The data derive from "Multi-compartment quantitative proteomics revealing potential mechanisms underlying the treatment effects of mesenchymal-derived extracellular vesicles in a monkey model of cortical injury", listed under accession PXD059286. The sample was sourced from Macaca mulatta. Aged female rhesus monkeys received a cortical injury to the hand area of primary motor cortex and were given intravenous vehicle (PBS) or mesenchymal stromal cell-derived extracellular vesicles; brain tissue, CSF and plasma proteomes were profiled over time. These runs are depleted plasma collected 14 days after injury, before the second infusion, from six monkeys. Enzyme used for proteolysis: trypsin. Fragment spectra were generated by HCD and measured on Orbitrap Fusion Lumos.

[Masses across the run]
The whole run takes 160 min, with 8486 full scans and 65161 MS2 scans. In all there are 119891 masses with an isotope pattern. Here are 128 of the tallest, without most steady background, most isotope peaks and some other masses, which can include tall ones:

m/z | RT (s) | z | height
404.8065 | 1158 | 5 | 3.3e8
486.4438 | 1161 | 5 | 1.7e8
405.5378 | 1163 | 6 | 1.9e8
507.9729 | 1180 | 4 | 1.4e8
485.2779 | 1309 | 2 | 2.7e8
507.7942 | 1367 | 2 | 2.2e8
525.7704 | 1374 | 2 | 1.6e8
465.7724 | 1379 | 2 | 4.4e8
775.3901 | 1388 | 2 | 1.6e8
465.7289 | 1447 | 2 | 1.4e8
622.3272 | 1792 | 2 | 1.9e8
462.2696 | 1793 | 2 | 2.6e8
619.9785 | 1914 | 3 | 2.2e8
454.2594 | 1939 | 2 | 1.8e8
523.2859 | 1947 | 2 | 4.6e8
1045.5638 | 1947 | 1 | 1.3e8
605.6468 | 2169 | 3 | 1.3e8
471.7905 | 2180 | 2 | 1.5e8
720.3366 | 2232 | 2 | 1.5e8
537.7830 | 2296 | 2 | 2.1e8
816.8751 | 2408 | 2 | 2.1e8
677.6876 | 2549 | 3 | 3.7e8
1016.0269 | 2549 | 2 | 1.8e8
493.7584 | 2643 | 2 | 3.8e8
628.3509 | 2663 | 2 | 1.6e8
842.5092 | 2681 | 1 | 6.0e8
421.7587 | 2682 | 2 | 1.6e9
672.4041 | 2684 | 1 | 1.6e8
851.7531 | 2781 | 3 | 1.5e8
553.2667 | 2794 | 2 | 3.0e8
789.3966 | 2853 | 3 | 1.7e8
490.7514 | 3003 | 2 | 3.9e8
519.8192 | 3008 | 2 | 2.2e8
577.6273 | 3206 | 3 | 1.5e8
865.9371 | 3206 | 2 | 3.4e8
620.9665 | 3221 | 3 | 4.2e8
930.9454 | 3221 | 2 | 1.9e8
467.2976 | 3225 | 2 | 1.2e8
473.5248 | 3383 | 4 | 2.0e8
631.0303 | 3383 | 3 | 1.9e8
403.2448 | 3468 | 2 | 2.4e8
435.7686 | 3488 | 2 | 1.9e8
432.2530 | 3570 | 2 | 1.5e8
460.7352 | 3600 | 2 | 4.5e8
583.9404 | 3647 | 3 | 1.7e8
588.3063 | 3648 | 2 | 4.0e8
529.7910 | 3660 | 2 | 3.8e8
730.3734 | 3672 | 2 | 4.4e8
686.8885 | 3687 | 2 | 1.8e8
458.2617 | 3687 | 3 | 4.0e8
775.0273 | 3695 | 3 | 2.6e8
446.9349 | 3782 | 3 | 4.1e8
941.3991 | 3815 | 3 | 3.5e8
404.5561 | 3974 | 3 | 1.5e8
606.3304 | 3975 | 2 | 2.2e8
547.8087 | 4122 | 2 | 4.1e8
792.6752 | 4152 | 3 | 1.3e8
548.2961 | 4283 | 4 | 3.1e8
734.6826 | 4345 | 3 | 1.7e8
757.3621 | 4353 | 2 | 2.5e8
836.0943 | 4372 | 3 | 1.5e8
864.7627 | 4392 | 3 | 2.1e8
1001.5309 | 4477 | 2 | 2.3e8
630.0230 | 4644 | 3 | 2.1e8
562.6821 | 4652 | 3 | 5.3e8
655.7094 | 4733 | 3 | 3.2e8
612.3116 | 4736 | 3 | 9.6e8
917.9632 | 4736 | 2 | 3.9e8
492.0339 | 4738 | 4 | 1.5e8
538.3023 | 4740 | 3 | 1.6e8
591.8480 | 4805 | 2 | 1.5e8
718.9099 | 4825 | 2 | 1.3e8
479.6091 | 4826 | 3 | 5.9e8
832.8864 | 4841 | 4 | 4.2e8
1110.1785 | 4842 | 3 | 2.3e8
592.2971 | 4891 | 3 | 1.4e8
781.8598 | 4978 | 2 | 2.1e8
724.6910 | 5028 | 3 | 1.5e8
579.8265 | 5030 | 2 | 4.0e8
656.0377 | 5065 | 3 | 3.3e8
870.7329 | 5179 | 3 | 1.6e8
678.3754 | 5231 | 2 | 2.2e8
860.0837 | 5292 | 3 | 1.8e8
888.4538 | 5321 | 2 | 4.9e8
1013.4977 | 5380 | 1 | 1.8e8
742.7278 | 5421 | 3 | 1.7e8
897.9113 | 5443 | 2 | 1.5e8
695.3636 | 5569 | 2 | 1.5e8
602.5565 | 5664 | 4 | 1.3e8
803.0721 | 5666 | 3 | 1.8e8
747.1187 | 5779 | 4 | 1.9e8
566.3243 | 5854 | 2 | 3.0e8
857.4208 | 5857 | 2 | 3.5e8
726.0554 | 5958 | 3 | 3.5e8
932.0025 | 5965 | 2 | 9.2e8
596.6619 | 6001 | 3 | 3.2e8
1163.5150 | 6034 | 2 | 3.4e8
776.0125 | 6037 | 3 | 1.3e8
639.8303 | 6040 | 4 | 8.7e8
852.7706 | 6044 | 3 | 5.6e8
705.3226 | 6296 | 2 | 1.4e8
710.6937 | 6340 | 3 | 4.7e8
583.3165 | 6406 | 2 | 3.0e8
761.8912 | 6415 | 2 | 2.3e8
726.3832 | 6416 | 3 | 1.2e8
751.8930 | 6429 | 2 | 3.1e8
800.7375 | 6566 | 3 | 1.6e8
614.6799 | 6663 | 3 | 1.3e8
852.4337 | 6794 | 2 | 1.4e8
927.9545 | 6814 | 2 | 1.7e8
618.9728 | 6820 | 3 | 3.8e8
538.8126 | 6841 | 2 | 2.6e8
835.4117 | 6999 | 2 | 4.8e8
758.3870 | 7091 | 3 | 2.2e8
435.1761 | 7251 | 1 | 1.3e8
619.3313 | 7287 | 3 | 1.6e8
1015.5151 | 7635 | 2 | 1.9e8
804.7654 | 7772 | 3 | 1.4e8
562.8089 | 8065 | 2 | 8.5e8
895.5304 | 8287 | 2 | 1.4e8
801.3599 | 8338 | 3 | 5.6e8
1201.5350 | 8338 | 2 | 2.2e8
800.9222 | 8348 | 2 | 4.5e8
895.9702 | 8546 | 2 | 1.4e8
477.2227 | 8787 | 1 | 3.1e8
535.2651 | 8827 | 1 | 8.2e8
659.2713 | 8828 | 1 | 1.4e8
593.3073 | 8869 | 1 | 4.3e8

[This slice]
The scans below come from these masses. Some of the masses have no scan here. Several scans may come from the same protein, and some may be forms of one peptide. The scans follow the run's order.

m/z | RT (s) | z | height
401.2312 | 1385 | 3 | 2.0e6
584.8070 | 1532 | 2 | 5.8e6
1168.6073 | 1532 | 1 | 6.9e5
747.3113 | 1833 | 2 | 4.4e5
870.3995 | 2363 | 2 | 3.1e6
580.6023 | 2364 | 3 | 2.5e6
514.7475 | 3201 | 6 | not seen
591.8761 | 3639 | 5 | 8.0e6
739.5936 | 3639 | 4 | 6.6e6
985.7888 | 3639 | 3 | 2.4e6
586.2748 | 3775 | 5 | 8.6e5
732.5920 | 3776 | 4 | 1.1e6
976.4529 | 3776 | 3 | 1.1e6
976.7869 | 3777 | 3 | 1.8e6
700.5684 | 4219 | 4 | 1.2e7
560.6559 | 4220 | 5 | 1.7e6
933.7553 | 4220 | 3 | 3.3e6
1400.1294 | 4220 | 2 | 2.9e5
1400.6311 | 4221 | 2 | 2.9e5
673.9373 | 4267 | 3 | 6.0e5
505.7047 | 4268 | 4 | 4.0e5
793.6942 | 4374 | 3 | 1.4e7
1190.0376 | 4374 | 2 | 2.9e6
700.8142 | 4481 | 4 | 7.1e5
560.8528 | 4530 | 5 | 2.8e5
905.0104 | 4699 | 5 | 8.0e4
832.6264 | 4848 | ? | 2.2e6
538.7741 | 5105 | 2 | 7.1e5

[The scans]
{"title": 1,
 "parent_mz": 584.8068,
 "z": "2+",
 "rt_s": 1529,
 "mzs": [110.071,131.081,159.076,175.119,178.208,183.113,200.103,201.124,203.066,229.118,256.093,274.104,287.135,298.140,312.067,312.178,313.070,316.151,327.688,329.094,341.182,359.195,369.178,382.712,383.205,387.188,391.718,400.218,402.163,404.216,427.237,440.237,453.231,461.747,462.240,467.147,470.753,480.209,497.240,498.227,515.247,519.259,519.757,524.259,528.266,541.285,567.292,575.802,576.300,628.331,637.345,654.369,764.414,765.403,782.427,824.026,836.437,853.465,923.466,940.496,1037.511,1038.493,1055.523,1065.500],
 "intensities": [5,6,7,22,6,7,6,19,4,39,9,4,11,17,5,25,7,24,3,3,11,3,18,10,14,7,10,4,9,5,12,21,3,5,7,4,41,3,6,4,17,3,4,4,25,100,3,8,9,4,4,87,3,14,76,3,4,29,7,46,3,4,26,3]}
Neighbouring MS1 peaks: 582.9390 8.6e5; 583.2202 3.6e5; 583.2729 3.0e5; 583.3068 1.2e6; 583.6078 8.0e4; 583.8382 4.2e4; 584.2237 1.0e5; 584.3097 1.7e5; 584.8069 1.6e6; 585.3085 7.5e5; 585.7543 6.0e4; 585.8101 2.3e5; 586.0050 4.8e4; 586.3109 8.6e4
Interpretation: LDSAQITQHR [99%]
Annotation: [(110.07, "immonium H"), (131.08, "internal SA-CO"), (159.08, "internal SA"), (175.12, "y1"), (200.10, "internal AQ"), (201.12, "a2"), (203.07, "internal DS"), (229.12, "b2"), (256.09, "internal DSA-H2O"), (274.10, "internal DSA"), (287.14, "internal SAQ"), (298.14, "b3-H2O"), (312.18, "y2"), (316.15, "b3"), (327.69, "y5++"), (359.20, "a4"), (369.18, "b4-H2O"), (382.71, "y6-H2O++"), (383.21, "y6-NH3++"), (387.19, "b4"), (391.72, "y6++"), (400.22, "internal SAQI"), (402.16, "internal DSAQ"), (427.24, "y7++"), (440.24, "y3"), (461.75, "y8-H2O++"), (462.24, "y8-NH3++"), (470.75, "y8++"), (497.24, "b5-H2O"), (515.25, "b5"), (519.26, "y9-H2O++"), (519.76, "y9-NH3++"), (524.26, "y4-NH3"), (528.27, "y9++"), (541.29, "y4"), (575.80, "parent-H2O++"), (576.30, "parent-NH3++"), (628.33, "b6"), (637.35, "y5-NH3"), (654.37, "y5"), (764.41, "y6-H2O"), (765.40, "y6-NH3"), (782.43, "y6"), (836.44, "y7-NH3"), (853.47, "y7"), (923.47, "y8-NH3"), (940.50, "y8"), (1037.51, "y9-H2O"), (1038.49, "y9-NH3"), (1055.52, "y9")]

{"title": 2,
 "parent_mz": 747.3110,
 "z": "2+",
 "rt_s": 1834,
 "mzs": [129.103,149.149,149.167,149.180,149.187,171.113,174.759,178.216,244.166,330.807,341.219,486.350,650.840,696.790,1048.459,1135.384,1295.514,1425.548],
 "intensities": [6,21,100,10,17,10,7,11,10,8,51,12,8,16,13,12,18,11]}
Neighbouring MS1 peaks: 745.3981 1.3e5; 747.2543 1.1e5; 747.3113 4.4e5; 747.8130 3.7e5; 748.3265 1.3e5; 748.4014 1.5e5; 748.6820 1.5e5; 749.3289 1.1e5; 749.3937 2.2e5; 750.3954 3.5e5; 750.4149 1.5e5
Interpretation: TPSC(cam)GDNC(cam)NFPPK [90%]
Annotation: [(129.10, "y1-H2O"), (171.11, "a2"), (244.17, "y2"), (341.22, "y3"), (696.79, "y12++"), (1048.46, "y9"), (1135.38, "b10-H2O"), (1295.51, "y11")]

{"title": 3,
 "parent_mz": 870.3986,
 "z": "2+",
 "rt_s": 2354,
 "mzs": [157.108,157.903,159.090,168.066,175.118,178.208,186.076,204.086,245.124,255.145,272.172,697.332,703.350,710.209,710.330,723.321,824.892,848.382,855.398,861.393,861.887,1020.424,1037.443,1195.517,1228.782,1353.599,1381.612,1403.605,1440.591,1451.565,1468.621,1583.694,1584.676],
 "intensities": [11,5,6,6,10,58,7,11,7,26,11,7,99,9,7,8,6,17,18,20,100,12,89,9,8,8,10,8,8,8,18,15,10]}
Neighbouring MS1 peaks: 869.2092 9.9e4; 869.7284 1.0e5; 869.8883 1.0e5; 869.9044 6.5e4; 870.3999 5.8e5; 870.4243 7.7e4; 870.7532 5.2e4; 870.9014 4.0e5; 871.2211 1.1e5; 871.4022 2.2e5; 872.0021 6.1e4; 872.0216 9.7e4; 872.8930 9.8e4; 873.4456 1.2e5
Interpretation: RFSATC(cam)QADGTWSPR [99%]
Annotation: [(157.11, "y1-H2O"), (159.09, "immonium W"), (175.12, "y1"), (255.15, "y2-NH3"), (272.17, "y2"), (703.35, "y6"), (723.32, "b6"), (861.39, "parent-H2O++"), (861.89, "parent-NH3++"), (1020.42, "b9-NH3"), (1037.44, "b9"), (1195.52, "b11"), (1353.60, "a12"), (1381.61, "b12"), (1468.62, "b13"), (1583.69, "y14")]

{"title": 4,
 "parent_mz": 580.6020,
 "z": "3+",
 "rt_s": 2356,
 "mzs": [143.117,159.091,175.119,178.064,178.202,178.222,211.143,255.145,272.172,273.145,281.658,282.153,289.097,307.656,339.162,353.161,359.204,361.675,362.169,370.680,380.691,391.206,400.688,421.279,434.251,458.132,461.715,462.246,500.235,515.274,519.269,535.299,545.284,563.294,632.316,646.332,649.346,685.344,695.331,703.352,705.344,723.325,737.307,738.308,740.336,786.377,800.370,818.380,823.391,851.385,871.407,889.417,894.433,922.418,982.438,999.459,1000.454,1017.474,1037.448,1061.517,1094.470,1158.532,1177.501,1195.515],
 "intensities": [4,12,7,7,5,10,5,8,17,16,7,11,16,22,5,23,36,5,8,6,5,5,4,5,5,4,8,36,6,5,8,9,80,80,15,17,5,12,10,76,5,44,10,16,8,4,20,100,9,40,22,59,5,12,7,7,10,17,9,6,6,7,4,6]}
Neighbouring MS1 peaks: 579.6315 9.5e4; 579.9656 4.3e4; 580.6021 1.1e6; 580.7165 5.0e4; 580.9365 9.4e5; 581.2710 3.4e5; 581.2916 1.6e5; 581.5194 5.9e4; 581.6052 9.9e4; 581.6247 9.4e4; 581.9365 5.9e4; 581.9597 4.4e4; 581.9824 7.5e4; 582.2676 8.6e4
The same neutral mass as scan 3, at another charge and at about the same time. The peaks in common include scan 3's b6, b9, b11, y1, y2 and y6.
Interpretation: RFSATC(cam)QADGTWSPR [99%]
Annotation: [(159.09, "immonium W"), (175.12, "y1"), (255.15, "y2-NH3"), (272.17, "y2"), (273.15, "y4++"), (282.15, "b5++"), (289.10, "internal C(cam)Q"), (353.16, "b6-H2O++"), (359.20, "y3"), (362.17, "b6++"), (391.21, "b3"), (400.69, "y7-H2O++"), (434.25, "a4"), (461.72, "b8++"), (462.25, "b4"), (500.24, "y9-H2O++"), (535.30, "a5"), (545.28, "y4"), (563.29, "b5"), (646.33, "y5"), (685.34, "y6-H2O"), (695.33, "a6"), (703.35, "y6"), (723.33, "b6"), (800.37, "y7-H2O"), (818.38, "y7"), (823.39, "a7"), (851.39, "b7"), (871.41, "y8-H2O"), (889.42, "y8"), (922.42, "b8"), (999.46, "y9-H2O"), (1000.45, "y9-NH3"), (1017.47, "y9"), (1037.45, "b9"), (1094.47, "b10"), (1177.50, "y10"), (1195.52, "b11")]

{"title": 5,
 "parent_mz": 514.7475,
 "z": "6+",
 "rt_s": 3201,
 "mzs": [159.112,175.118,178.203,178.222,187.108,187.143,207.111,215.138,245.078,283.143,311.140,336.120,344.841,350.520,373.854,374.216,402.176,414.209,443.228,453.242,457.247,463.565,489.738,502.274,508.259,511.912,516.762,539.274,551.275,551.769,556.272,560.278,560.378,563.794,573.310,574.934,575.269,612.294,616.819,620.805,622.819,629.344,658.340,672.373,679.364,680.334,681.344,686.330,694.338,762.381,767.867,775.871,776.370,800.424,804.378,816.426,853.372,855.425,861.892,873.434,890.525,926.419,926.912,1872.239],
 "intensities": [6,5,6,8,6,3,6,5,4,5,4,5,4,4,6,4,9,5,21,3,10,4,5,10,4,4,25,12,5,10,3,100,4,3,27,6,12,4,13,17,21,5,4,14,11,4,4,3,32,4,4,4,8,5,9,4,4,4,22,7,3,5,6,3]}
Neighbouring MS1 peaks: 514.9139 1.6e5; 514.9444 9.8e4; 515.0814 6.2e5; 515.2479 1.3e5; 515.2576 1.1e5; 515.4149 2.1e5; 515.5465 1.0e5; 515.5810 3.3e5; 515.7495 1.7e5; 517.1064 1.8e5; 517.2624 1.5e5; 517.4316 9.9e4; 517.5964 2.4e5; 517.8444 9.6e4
Interpretation: KNRPANHC(cam)VYFYGDEISFSC(cam)HGIRR [99%]
Annotation: [(175.12, "y1"), (245.08, "internal DE"), (283.14, "internal YF-CO"), (311.14, "internal YF"), (336.12, "internal YGD"), (344.84, "y8+++"), (373.85, "y9+++"), (414.21, "b10+++"), (443.23, "y7++"), (489.74, "b8++"), (511.91, "y13+++"), (516.76, "y8++"), (539.27, "b9++"), (551.28, "y9-H2O++"), (551.77, "y9-NH3++"), (560.28, "y9++"), (574.93, "b14+++"), (612.29, "b10-NH3++"), (616.82, "y10++"), (620.81, "b10++"), (681.34, "y11++"), (694.34, "b11++"), (775.87, "b12++"), (800.42, "b7-H2O"), (804.38, "b13++"), (853.37, "b14-NH3++"), (861.89, "b14++"), (926.42, "b15++")]

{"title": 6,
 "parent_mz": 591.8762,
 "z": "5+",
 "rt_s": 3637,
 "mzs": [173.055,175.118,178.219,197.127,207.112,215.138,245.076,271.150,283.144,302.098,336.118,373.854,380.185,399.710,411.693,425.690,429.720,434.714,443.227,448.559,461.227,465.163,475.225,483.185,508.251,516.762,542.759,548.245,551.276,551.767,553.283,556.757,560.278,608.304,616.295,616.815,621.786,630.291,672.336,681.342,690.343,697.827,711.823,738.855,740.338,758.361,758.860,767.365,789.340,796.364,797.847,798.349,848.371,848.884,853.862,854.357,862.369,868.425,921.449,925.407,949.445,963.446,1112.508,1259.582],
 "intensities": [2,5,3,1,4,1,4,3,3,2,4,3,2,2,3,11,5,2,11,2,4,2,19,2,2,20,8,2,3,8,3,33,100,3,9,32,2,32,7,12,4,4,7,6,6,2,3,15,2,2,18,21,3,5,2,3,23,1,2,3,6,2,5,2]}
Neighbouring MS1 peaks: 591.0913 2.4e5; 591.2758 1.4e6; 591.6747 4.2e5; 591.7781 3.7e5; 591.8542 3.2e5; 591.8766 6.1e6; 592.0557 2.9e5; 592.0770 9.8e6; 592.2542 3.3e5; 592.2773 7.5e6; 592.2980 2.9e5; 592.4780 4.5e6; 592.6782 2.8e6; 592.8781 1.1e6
Relative to scan 5, this peptide measures about 128.10 Da lighter. Shared peaks include that scan's y1, y7++, y8++, y9++, y9+++, y10++ and y11++. Shifted by that mass, divided by the ion's charge: that scan's b8++ to 425.69 (b7++ here), b9++ to 475.23 (b8++ here), b10++ to 556.76 (b9++ here), b11++ to 630.29 (b10++ here), b12++ to 711.82 (b11++ here).
Interpretation: NRPANHC(cam)VYFYGDEISFSC(cam)HGIRR [99%]
Annotation: [(173.06, "internal GD"), (175.12, "y1"), (245.08, "internal DE"), (271.15, "b2"), (302.10, "internal GDE"), (336.12, "internal YGD"), (373.85, "y9+++"), (399.71, "y6++"), (425.69, "b7++"), (434.71, "y7-NH3++"), (443.23, "y7++"), (465.16, "internal YGDE"), (475.23, "b8++"), (483.19, "internal FYGD"), (508.25, "y8-NH3++"), (516.76, "y8++"), (548.25, "b9-NH3++"), (551.28, "y9-H2O++"), (551.77, "y9-NH3++"), (553.28, "b5"), (556.76, "b9++"), (560.28, "y9++"), (608.30, "y10-NH3++"), (616.82, "y10++"), (630.29, "b10++"), (672.34, "b6-H2O"), (681.34, "y11++"), (690.34, "b6"), (711.82, "b11++"), (738.86, "y12++"), (740.34, "b12++"), (758.36, "y13-H2O++"), (758.86, "y13-H2O++ 13C"), (767.37, "y13++"), (789.34, "b13-NH3++"), (797.85, "b13++"), (798.35, "b13++ 13C"), (853.86, "b14-NH3++"), (854.36, "b14-NH3++ 13C"), (862.37, "b14++"), (868.43, "y7-NH3"), (921.45, "a8"), (949.45, "b8"), (1112.51, "b9"), (1259.58, "b10")]

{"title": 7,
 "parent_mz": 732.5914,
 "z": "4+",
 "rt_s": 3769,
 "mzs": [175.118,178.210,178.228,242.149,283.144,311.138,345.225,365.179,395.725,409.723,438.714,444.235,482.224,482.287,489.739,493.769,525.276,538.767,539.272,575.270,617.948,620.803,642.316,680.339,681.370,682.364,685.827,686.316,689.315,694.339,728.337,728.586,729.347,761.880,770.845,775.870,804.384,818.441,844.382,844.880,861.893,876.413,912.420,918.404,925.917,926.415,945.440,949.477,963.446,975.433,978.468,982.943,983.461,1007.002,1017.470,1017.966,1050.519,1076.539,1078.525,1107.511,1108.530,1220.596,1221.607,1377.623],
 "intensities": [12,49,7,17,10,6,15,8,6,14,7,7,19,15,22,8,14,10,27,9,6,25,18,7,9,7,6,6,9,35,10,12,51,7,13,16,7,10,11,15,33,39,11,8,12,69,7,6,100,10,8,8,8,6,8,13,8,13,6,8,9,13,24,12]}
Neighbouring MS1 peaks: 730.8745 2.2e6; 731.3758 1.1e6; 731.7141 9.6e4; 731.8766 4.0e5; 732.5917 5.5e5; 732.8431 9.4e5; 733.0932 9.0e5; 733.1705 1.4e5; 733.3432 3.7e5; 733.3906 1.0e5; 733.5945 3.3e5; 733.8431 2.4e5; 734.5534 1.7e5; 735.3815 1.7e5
Compared with scan 5, the neutral mass is about 156.10 Da lighter. The peaks in common include that scan's b9++, b10++, b11++, b12++, b13++, b14++, b15++ and y1. Shifted by that mass, divided by the ion's charge: scan 5's y7++ to 365.18 (y6++ here), y8++ to 438.71 (y7++ here), y9++ to 482.22 (y8++ here), y10++ to 538.77 (y9++ here).
Interpretation: KNRPANHC(cam)VYFYGDEISFSC(cam)HGIR [99%]
Annotation: [(175.12, "y1"), (283.14, "internal YF-CO"), (311.14, "internal YF"), (345.23, "y3"), (365.18, "y6++"), (409.72, "b7++"), (438.71, "y7++"), (482.22, "y8++"), (482.29, "y4"), (489.74, "b8++"), (538.77, "y9++"), (539.27, "b9++"), (617.95, "b15+++"), (620.80, "b10++"), (642.32, "y5"), (681.37, "b6"), (685.83, "b11-NH3++"), (689.32, "y12++"), (694.34, "b11++"), (728.34, "parent-NH3++++"), (728.59, "parent-NH3++++ 13C"), (729.35, "y6"), (770.85, "y13++"), (775.87, "b12++"), (804.38, "b13++"), (818.44, "b7"), (844.38, "y14++"), (844.88, "y14++ 13C"), (861.89, "b14++"), (876.41, "y7"), (918.40, "b23+++"), (925.92, "y15++"), (926.42, "b15++"), (945.44, "y8-H2O"), (963.45, "y8"), (975.43, "y16++"), (978.47, "b8"), (982.94, "b16++"), (1017.47, "b17-H2O++"), (1017.97, "b17-NH3++"), (1076.54, "y9"), (1377.62, "y12")]

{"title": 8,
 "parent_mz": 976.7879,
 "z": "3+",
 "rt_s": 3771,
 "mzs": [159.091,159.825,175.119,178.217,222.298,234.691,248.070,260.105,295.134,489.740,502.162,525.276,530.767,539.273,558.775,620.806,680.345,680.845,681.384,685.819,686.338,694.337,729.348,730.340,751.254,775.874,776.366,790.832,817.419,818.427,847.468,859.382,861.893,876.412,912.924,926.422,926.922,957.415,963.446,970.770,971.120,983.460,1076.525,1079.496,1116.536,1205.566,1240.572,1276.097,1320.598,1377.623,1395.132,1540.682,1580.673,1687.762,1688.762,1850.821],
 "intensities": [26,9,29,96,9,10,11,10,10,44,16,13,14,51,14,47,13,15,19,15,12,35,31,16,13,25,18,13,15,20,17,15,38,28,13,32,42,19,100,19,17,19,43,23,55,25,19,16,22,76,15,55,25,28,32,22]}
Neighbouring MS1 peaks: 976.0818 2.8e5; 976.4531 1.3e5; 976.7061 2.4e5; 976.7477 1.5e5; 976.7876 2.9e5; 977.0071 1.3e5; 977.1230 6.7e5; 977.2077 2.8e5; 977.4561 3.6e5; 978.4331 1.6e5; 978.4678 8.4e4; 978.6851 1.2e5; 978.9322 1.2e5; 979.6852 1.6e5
Interpretation: KNRPANHC(cam)VYFYGDEISFSC(cam)HGIR picked at isotope +1 [99%]
Annotation: [(175.12, "y1"), (248.07, "internal SC(cam)"), (260.11, "internal C(cam)V"), (489.74, "b8++"), (530.77, "b9-NH3++"), (539.27, "b9++"), (620.81, "b10++"), (681.38, "b6"), (685.82, "b11-NH3++"), (694.34, "b11++"), (729.35, "y6"), (775.87, "b12++"), (818.43, "b7"), (859.38, "y7-NH3"), (861.89, "b14++"), (876.41, "y7"), (926.42, "b15++"), (926.92, "b15++ 13C"), (963.45, "y8"), (970.77, "parent-NH3+++"), (1076.53, "y9"), (1205.57, "y10"), (1320.60, "y11"), (1377.62, "y12"), (1540.68, "y13"), (1687.76, "y14"), (1688.76, "y14 13C"), (1850.82, "y15")]

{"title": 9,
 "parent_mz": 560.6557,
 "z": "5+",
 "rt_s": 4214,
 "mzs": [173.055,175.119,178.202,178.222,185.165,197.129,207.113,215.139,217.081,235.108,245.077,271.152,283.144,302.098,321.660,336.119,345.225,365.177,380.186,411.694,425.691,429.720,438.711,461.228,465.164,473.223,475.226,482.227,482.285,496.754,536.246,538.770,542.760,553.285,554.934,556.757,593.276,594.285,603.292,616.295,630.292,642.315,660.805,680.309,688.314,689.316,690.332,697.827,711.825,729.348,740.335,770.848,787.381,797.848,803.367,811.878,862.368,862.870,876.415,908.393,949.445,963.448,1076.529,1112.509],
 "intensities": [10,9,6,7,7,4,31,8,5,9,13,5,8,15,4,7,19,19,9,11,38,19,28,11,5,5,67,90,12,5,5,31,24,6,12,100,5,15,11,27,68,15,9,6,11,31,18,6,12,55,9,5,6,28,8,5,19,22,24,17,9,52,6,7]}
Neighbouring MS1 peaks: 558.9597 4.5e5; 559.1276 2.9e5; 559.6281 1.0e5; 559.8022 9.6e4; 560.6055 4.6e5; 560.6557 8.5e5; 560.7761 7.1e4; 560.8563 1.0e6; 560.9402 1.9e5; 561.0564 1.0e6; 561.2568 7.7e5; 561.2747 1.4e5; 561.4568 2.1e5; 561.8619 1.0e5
Compared with scan 7, this peptide measures about 128.09 Da lighter. Recurring here: scan 7's y7, y7++, y8, y8++, y9, y9++, y12++ and y13++. Shifted by that mass, divided by the ion's charge: that scan's b6 to 553.29 (b5 here), b8++ to 425.69 (b7++ here), b9++ to 475.23 (b8++ here), b10++ to 556.76 (b9++ here), b11++ to 630.29 (b10++ here).
Interpretation: NRPANHC(cam)VYFYGDEISFSC(cam)HGIR [99%]
Annotation: [(173.06, "internal GD"), (175.12, "y1"), (207.11, "internal SF-CO"), (217.08, "internal DE-CO"), (235.11, "internal SF"), (245.08, "internal DE"), (271.15, "b2"), (302.10, "internal GDE"), (321.66, "y5++"), (336.12, "internal YGD"), (345.23, "y3"), (365.18, "y6++"), (425.69, "b7++"), (438.71, "y7++"), (465.16, "internal YGDE"), (473.22, "y8-H2O++"), (475.23, "b8++"), (482.23, "y8++"), (482.29, "y4"), (538.77, "y9++"), (553.29, "b5"), (556.76, "b9++"), (594.29, "y10-H2O++"), (603.29, "y10++"), (630.29, "b10++"), (642.32, "y5"), (660.81, "y11++"), (680.31, "y12-H2O++"), (689.32, "y12++"), (711.83, "b11++"), (729.35, "y6"), (740.34, "b12++"), (770.85, "y13++"), (797.85, "b13++"), (862.37, "b14++"), (862.87, "b14++ 13C"), (876.42, "y7"), (949.45, "b8"), (963.45, "y8"), (1076.53, "y9"), (1112.51, "b9")]

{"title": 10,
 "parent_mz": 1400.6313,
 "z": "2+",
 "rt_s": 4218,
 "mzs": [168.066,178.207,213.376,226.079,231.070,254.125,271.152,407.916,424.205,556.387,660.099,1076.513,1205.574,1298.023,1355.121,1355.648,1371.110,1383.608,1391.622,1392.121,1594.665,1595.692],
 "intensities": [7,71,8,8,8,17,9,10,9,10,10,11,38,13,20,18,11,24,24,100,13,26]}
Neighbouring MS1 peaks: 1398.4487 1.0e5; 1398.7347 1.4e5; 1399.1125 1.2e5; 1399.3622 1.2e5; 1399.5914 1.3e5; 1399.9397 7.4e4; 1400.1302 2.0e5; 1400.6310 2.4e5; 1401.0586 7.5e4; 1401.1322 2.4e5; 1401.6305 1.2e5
Interpretation: NRPANHC(cam)VYFYGDEISFSC(cam)HGIR picked at isotope +1 [60%]
Annotation: [(254.13, "b2-NH3"), (271.15, "b2"), (1076.51, "y9"), (1205.57, "y10"), (1391.62, "parent-NH3++"), (1392.12, "parent-NH3++ 13C"), (1594.67, "b13")]

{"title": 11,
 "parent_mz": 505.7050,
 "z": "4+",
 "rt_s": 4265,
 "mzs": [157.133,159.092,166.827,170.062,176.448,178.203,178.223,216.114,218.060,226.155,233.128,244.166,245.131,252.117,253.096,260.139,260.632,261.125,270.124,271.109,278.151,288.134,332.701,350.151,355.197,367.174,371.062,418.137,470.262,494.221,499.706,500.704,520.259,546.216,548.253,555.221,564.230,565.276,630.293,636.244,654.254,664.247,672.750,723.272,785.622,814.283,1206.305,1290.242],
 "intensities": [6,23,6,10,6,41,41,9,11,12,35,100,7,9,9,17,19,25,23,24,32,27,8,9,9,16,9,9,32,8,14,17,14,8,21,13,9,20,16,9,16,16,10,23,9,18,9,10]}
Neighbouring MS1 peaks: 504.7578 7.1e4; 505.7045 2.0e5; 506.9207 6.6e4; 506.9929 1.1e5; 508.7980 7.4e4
Interpretation: WTPYQGC(cam)EALC(cam)C(cam)PEPK with an aluminium ion in place of three protons (+23.958 Da) (unlocalised) [90%]
Annotation: [(159.09, "immonium W"), (218.06, "internal GC(cam)"), (226.16, "y2-H2O"), (233.13, "internal PY-CO"), (244.17, "y2"), (260.14, "a2"), (261.13, "internal PY"), (270.12, "b2-H2O"), (288.13, "b2"), (367.17, "b3-H2O"), (494.22, "y4"), (499.71, "y8++"), (520.26, "a4"), (548.25, "b4"), (555.22, "y9-H2O++"), (564.23, "y9++"), (636.24, "y5-H2O"), (654.25, "y5"), (664.25, "y11-NH3++"), (672.75, "y11++"), (814.28, "y6")]

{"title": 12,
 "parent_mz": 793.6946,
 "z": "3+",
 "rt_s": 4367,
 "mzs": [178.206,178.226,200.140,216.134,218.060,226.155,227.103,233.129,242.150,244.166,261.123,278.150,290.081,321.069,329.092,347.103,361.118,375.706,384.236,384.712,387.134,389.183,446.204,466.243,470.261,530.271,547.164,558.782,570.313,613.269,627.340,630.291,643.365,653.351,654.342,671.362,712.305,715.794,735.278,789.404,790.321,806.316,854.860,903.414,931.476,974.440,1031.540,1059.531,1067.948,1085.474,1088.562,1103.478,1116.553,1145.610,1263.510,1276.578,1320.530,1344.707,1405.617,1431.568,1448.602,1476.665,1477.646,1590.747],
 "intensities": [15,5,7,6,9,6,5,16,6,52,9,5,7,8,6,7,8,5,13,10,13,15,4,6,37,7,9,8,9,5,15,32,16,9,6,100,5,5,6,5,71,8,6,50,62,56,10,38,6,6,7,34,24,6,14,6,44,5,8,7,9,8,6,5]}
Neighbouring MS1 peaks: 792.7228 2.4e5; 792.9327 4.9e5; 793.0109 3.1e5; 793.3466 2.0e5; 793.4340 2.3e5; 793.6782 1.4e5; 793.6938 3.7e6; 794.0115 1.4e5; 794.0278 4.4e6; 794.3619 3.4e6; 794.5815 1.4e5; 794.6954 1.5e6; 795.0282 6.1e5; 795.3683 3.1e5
Interpretation: NLRWTPYQGC(cam)EALC(cam)C(cam)PEPK [99%]
Annotation: [(200.14, "a2"), (218.06, "internal GC(cam)"), (226.16, "y2-H2O"), (227.10, "internal PE"), (233.13, "internal PY-CO"), (244.17, "y2"), (261.12, "internal PY"), (290.08, "internal C(cam)E"), (321.07, "internal C(cam)C(cam)"), (329.09, "internal GC(cam)E-H2O"), (347.10, "internal GC(cam)E"), (361.12, "internal C(cam)EA"), (375.71, "b6-H2O++"), (384.24, "b3"), (384.71, "b6++"), (387.13, "internal C(cam)PE"), (389.18, "internal PYQ"), (446.20, "internal PYQG"), (466.24, "b7++"), (470.26, "y4"), (530.27, "b8++"), (547.16, "internal C(cam)C(cam)PE"), (558.78, "b9++"), (570.31, "b4"), (613.27, "y5-NH3"), (630.29, "y5"), (643.37, "a5"), (653.35, "b5-H2O"), (654.34, "b5-NH3"), (671.36, "b5"), (715.79, "y12-H2O++"), (735.28, "internal PYQGC(cam)E"), (790.32, "y6"), (854.86, "y14++"), (903.41, "y7"), (931.48, "b7"), (974.44, "y8"), (1031.54, "a8"), (1059.53, "b8"), (1067.95, "y17-NH3++"), (1085.47, "y9-H2O"), (1088.56, "a9"), (1103.48, "y9"), (1116.55, "b9"), (1263.51, "y10"), (1276.58, "b10"), (1320.53, "y11"), (1405.62, "b11"), (1431.57, "y12-NH3"), (1448.60, "y12"), (1476.67, "b12")]

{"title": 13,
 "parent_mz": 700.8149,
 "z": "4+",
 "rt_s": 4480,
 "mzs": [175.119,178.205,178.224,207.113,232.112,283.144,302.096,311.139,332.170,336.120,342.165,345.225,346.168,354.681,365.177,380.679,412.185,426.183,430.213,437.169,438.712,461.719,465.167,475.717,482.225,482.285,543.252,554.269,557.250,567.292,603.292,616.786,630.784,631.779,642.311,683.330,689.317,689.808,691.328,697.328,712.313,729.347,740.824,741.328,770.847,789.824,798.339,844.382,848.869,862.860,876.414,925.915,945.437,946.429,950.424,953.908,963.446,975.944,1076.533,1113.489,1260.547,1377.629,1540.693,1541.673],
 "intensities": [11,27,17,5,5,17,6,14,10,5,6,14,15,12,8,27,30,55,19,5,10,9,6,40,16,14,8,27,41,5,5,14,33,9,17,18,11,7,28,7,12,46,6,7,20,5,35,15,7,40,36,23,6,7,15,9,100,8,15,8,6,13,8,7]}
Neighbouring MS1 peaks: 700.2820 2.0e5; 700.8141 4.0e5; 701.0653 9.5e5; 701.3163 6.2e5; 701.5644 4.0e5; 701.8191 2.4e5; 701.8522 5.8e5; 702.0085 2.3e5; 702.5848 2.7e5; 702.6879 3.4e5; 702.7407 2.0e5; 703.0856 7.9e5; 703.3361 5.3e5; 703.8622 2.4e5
Relative to scan 9, this peptide measures about 0.99 Da heavier. Shared peaks include that scan's y7, y7++, y8, y8++, y9, y10++, y12++ and y13++. Shifted by that mass, divided by the ion's charge: that scan's b5 to 554.27, b7++ to 426.18, b8 to 950.42, b8++ to 475.72, b9 to 1113.49.
Interpretation: NRPAN(deam)HC(cam)VYFYGDEISFSC(cam)HGIR [60%] or N(deam)RPANHC(cam)VYFYGDEISFSC(cam)HGIR [40%]
These differ only in where the modification sits.
Annotation under the best match: [(175.12, "y1"), (283.14, "internal YF-CO"), (311.14, "internal YF"), (336.12, "internal YGD"), (345.23, "y3"), (346.17, "b6++"), (365.18, "y6++"), (426.18, "b7++"), (438.71, "y7++"), (475.72, "b8++"), (482.23, "y8++"), (482.29, "y4"), (554.27, "b5"), (557.25, "b9++"), (603.29, "y10++"), (630.78, "b10++"), (642.31, "y5"), (689.32, "y12++"), (691.33, "b6"), (712.31, "b11++"), (729.35, "y6"), (740.82, "b12++"), (741.33, "b12++ 13C"), (770.85, "y13++"), (789.82, "b13-NH3++"), (798.34, "b13++"), (844.38, "y14++"), (862.86, "b14++"), (876.41, "y7"), (925.92, "y15++"), (945.44, "y8-H2O"), (946.43, "y8-NH3"), (950.42, "b8"), (953.91, "b16-H2O++"), (963.45, "y8"), (1076.53, "y9"), (1113.49, "b9"), (1377.63, "y12"), (1540.69, "y13")]

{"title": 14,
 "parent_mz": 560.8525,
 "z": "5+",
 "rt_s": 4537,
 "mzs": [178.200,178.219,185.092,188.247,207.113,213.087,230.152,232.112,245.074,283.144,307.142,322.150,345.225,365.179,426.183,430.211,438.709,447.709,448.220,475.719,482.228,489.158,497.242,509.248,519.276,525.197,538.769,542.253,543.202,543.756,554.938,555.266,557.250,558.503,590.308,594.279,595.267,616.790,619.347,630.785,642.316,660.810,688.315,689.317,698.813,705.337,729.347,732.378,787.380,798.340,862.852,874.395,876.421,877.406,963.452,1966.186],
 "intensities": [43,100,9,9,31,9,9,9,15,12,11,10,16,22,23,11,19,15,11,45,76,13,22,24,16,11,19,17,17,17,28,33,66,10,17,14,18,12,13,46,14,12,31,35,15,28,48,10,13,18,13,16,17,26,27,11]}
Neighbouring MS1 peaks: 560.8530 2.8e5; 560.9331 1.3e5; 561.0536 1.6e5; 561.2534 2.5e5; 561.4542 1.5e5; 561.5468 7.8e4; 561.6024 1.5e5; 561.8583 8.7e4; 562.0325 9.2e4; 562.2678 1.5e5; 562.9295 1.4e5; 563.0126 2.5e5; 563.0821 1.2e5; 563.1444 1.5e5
Against scan 9, the neutral mass is about 0.98 Da heavier. Recurring here: that scan's y6++, y7, y7++, y8, y8++, y9++, y11++ and y12++. Shifted by that mass, divided by the ion's charge: that scan's b7++ to 426.18, b8++ to 475.72, b9++ to 557.25, b10++ to 630.79, b13++ to 798.34.
Interpretation: N(deam)RPANHC(cam)VYFYGDEISFSC(cam)HGIR [60%] or NRPAN(deam)HC(cam)VYFYGDEISFSC(cam)HGIR [35%]
These differ only in where the modification sits.
Annotation under the best match: [(345.23, "y3"), (365.18, "y6++"), (426.18, "b7++"), (438.71, "y7++"), (475.72, "b8++"), (482.23, "y8++"), (538.77, "y9++"), (557.25, "b9++"), (594.28, "y10-H2O++"), (630.79, "b10++"), (642.32, "y5"), (660.81, "y11++"), (689.32, "y12++"), (729.35, "y6"), (798.34, "b13++"), (862.85, "b14++"), (876.42, "y7"), (963.45, "y8")]

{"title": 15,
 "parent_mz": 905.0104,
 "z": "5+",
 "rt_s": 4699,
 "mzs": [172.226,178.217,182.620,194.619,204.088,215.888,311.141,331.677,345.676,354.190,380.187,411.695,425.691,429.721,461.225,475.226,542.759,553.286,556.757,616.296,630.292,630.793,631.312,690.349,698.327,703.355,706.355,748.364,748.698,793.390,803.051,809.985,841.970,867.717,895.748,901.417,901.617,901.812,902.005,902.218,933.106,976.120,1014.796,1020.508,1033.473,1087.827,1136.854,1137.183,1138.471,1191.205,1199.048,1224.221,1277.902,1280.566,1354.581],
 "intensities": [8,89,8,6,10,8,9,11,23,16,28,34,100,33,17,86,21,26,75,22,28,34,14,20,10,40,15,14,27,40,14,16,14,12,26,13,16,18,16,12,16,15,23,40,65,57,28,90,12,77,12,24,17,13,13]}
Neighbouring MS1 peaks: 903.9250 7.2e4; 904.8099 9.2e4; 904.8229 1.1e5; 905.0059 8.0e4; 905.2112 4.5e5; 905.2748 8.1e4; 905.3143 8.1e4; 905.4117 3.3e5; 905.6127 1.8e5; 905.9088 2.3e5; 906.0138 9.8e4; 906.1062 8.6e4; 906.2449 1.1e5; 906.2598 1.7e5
Interpretation: NRPANHC(cam)VYFYGDEISFSC(cam)HGIRRFSATC(cam)QADGTWSPR picked at isotope +1 [90%]
Annotation: [(311.14, "internal YF"), (345.68, "b6++"), (425.69, "b7++"), (475.23, "b8++"), (553.29, "b5"), (556.76, "b9++"), (630.29, "b10++"), (630.79, "b10++ 13C"), (690.35, "b6"), (703.36, "y6"), (933.11, "y24+++"), (976.12, "y25+++"), (1033.47, "y27+++"), (1087.83, "y28+++"), (1136.85, "y29+++"), (1137.18, "y29+++ 13C"), (1191.21, "y30+++"), (1224.22, "y31+++")]

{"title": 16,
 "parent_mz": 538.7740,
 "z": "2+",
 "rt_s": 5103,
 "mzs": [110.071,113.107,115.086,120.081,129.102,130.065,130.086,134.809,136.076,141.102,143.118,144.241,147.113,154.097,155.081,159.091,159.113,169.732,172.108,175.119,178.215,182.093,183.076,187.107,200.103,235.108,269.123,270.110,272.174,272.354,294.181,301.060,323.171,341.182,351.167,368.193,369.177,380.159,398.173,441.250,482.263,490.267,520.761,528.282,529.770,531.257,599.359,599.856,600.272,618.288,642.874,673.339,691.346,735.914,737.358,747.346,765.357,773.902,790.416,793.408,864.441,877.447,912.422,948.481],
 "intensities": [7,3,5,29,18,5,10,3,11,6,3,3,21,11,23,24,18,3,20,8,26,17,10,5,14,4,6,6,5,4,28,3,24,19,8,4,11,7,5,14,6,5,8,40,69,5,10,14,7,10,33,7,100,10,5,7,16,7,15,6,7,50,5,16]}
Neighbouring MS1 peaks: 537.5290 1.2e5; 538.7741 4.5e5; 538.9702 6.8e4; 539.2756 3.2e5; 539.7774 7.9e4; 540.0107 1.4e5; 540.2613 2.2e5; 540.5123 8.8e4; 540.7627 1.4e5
Interpretation: QASVYSFFK [99%]
Annotation: [(120.08, "immonium F"), (129.10, "y1-H2O"), (130.09, "y1-NH3"), (136.08, "immonium Y"), (147.11, "y1"), (159.11, "internal SV-CO"), (172.11, "a2"), (182.09, "b2-H2O"), (183.08, "b2-NH3"), (187.11, "internal SV"), (200.10, "b2"), (235.11, "internal SF"), (269.12, "b3-H2O"), (270.11, "b3-NH3"), (294.18, "y2"), (368.19, "b4-H2O"), (369.18, "b4-NH3"), (380.16, "internal YSF-H2O"), (398.17, "internal YSF"), (441.25, "y3"), (528.28, "y4"), (529.77, "parent-H2O++"), (531.26, "b5-H2O"), (618.29, "b6-H2O"), (673.34, "y5-H2O"), (691.35, "y5"), (765.36, "b7-H2O"), (790.42, "y6"), (877.45, "y7"), (912.42, "b8-H2O"), (948.48, "y8")]

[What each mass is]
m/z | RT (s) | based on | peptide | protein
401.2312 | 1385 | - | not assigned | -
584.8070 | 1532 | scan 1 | LDSAQITQHR | C4b-binding protein alpha chain (G7MEQ0)
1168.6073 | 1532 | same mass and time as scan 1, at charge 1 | LDSAQITQHR | C4b-binding protein alpha chain (G7MEQ0)
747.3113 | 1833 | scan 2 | TPSC(cam)GDNC(cam)NFPPK | C4b-binding protein alpha chain (G7MEQ0)
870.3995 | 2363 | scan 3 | RFSATC(cam)QADGTWSPR | C4b-binding protein alpha chain (G7MEQ0)
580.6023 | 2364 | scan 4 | RFSATC(cam)QADGTWSPR | C4b-binding protein alpha chain (G7MEQ0)
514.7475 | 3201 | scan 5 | KNRPANHC(cam)VYFYGDEISFSC(cam)HGIRR | C4b-binding protein alpha chain (G7MEQ0)
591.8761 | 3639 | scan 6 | NRPANHC(cam)VYFYGDEISFSC(cam)HGIRR | C4b-binding protein alpha chain (G7MEQ0)
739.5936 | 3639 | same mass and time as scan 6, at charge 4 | NRPANHC(cam)VYFYGDEISFSC(cam)HGIRR | C4b-binding protein alpha chain (G7MEQ0)
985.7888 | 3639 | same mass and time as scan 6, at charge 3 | NRPANHC(cam)VYFYGDEISFSC(cam)HGIRR | C4b-binding protein alpha chain (G7MEQ0)
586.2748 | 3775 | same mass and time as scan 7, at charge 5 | KNRPANHC(cam)VYFYGDEISFSC(cam)HGIR | C4b-binding protein alpha chain (G7MEQ0)
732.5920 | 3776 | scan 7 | KNRPANHC(cam)VYFYGDEISFSC(cam)HGIR | C4b-binding protein alpha chain (G7MEQ0)
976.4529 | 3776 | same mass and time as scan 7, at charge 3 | KNRPANHC(cam)VYFYGDEISFSC(cam)HGIR | C4b-binding protein alpha chain (G7MEQ0)
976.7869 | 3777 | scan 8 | KNRPANHC(cam)VYFYGDEISFSC(cam)HGIR picked at isotope +1 | C4b-binding protein alpha chain (G7MEQ0)
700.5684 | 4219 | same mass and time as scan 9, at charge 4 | NRPANHC(cam)VYFYGDEISFSC(cam)HGIR | C4b-binding protein alpha chain (G7MEQ0)
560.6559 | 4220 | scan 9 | NRPANHC(cam)VYFYGDEISFSC(cam)HGIR | C4b-binding protein alpha chain (G7MEQ0)
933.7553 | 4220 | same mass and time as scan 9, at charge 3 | NRPANHC(cam)VYFYGDEISFSC(cam)HGIR | C4b-binding protein alpha chain (G7MEQ0)
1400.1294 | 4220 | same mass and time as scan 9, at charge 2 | NRPANHC(cam)VYFYGDEISFSC(cam)HGIR | C4b-binding protein alpha chain (G7MEQ0)
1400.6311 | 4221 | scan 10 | NRPANHC(cam)VYFYGDEISFSC(cam)HGIR picked at isotope +1 (uncertain) | C4b-binding protein alpha chain (G7MEQ0), if the peptide is right
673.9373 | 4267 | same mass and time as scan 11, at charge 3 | WTPYQGC(cam)EALC(cam)C(cam)PEPK with an aluminium ion in place of three protons (+23.958 Da) (unlocalised) | C4b-binding protein alpha chain (G7MEQ0)
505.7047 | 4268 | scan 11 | WTPYQGC(cam)EALC(cam)C(cam)PEPK plus an aluminium ion in place of three protons (+23.958 Da), site not determined | C4b-binding protein alpha chain (G7MEQ0)
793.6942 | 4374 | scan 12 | NLRWTPYQGC(cam)EALC(cam)C(cam)PEPK | C4b-binding protein alpha chain (G7MEQ0)
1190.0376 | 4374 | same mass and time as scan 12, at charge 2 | NLRWTPYQGC(cam)EALC(cam)C(cam)PEPK | C4b-binding protein alpha chain (G7MEQ0)
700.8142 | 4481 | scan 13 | NRPAN(deam)HC(cam)VYFYGDEISFSC(cam)HGIR (site uncertain) | C4b-binding protein alpha chain (G7MEQ0)
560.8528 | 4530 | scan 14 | N(deam)RPANHC(cam)VYFYGDEISFSC(cam)HGIR (site uncertain) | C4b-binding protein alpha chain (G7MEQ0)
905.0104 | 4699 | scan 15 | NRPANHC(cam)VYFYGDEISFSC(cam)HGIRRFSATC(cam)QADGTWSPR picked at isotope +1 | C4b-binding protein alpha chain (G7MEQ0)
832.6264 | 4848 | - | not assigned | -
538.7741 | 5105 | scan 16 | QASVYSFFK | C4b-binding protein alpha chain (G7MEQ0)

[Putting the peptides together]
- Scans 1, 2, 3, 4, 5, 6, 7, 8, 9, 11, 12, 13, 14, 15 and 16: 11 peptides of C4b-binding protein alpha chain (EGK_01711, G7MEQ0). These scans cover residues 424-504 and 512-520 of its 670 residues. Scan 10 may belong here too.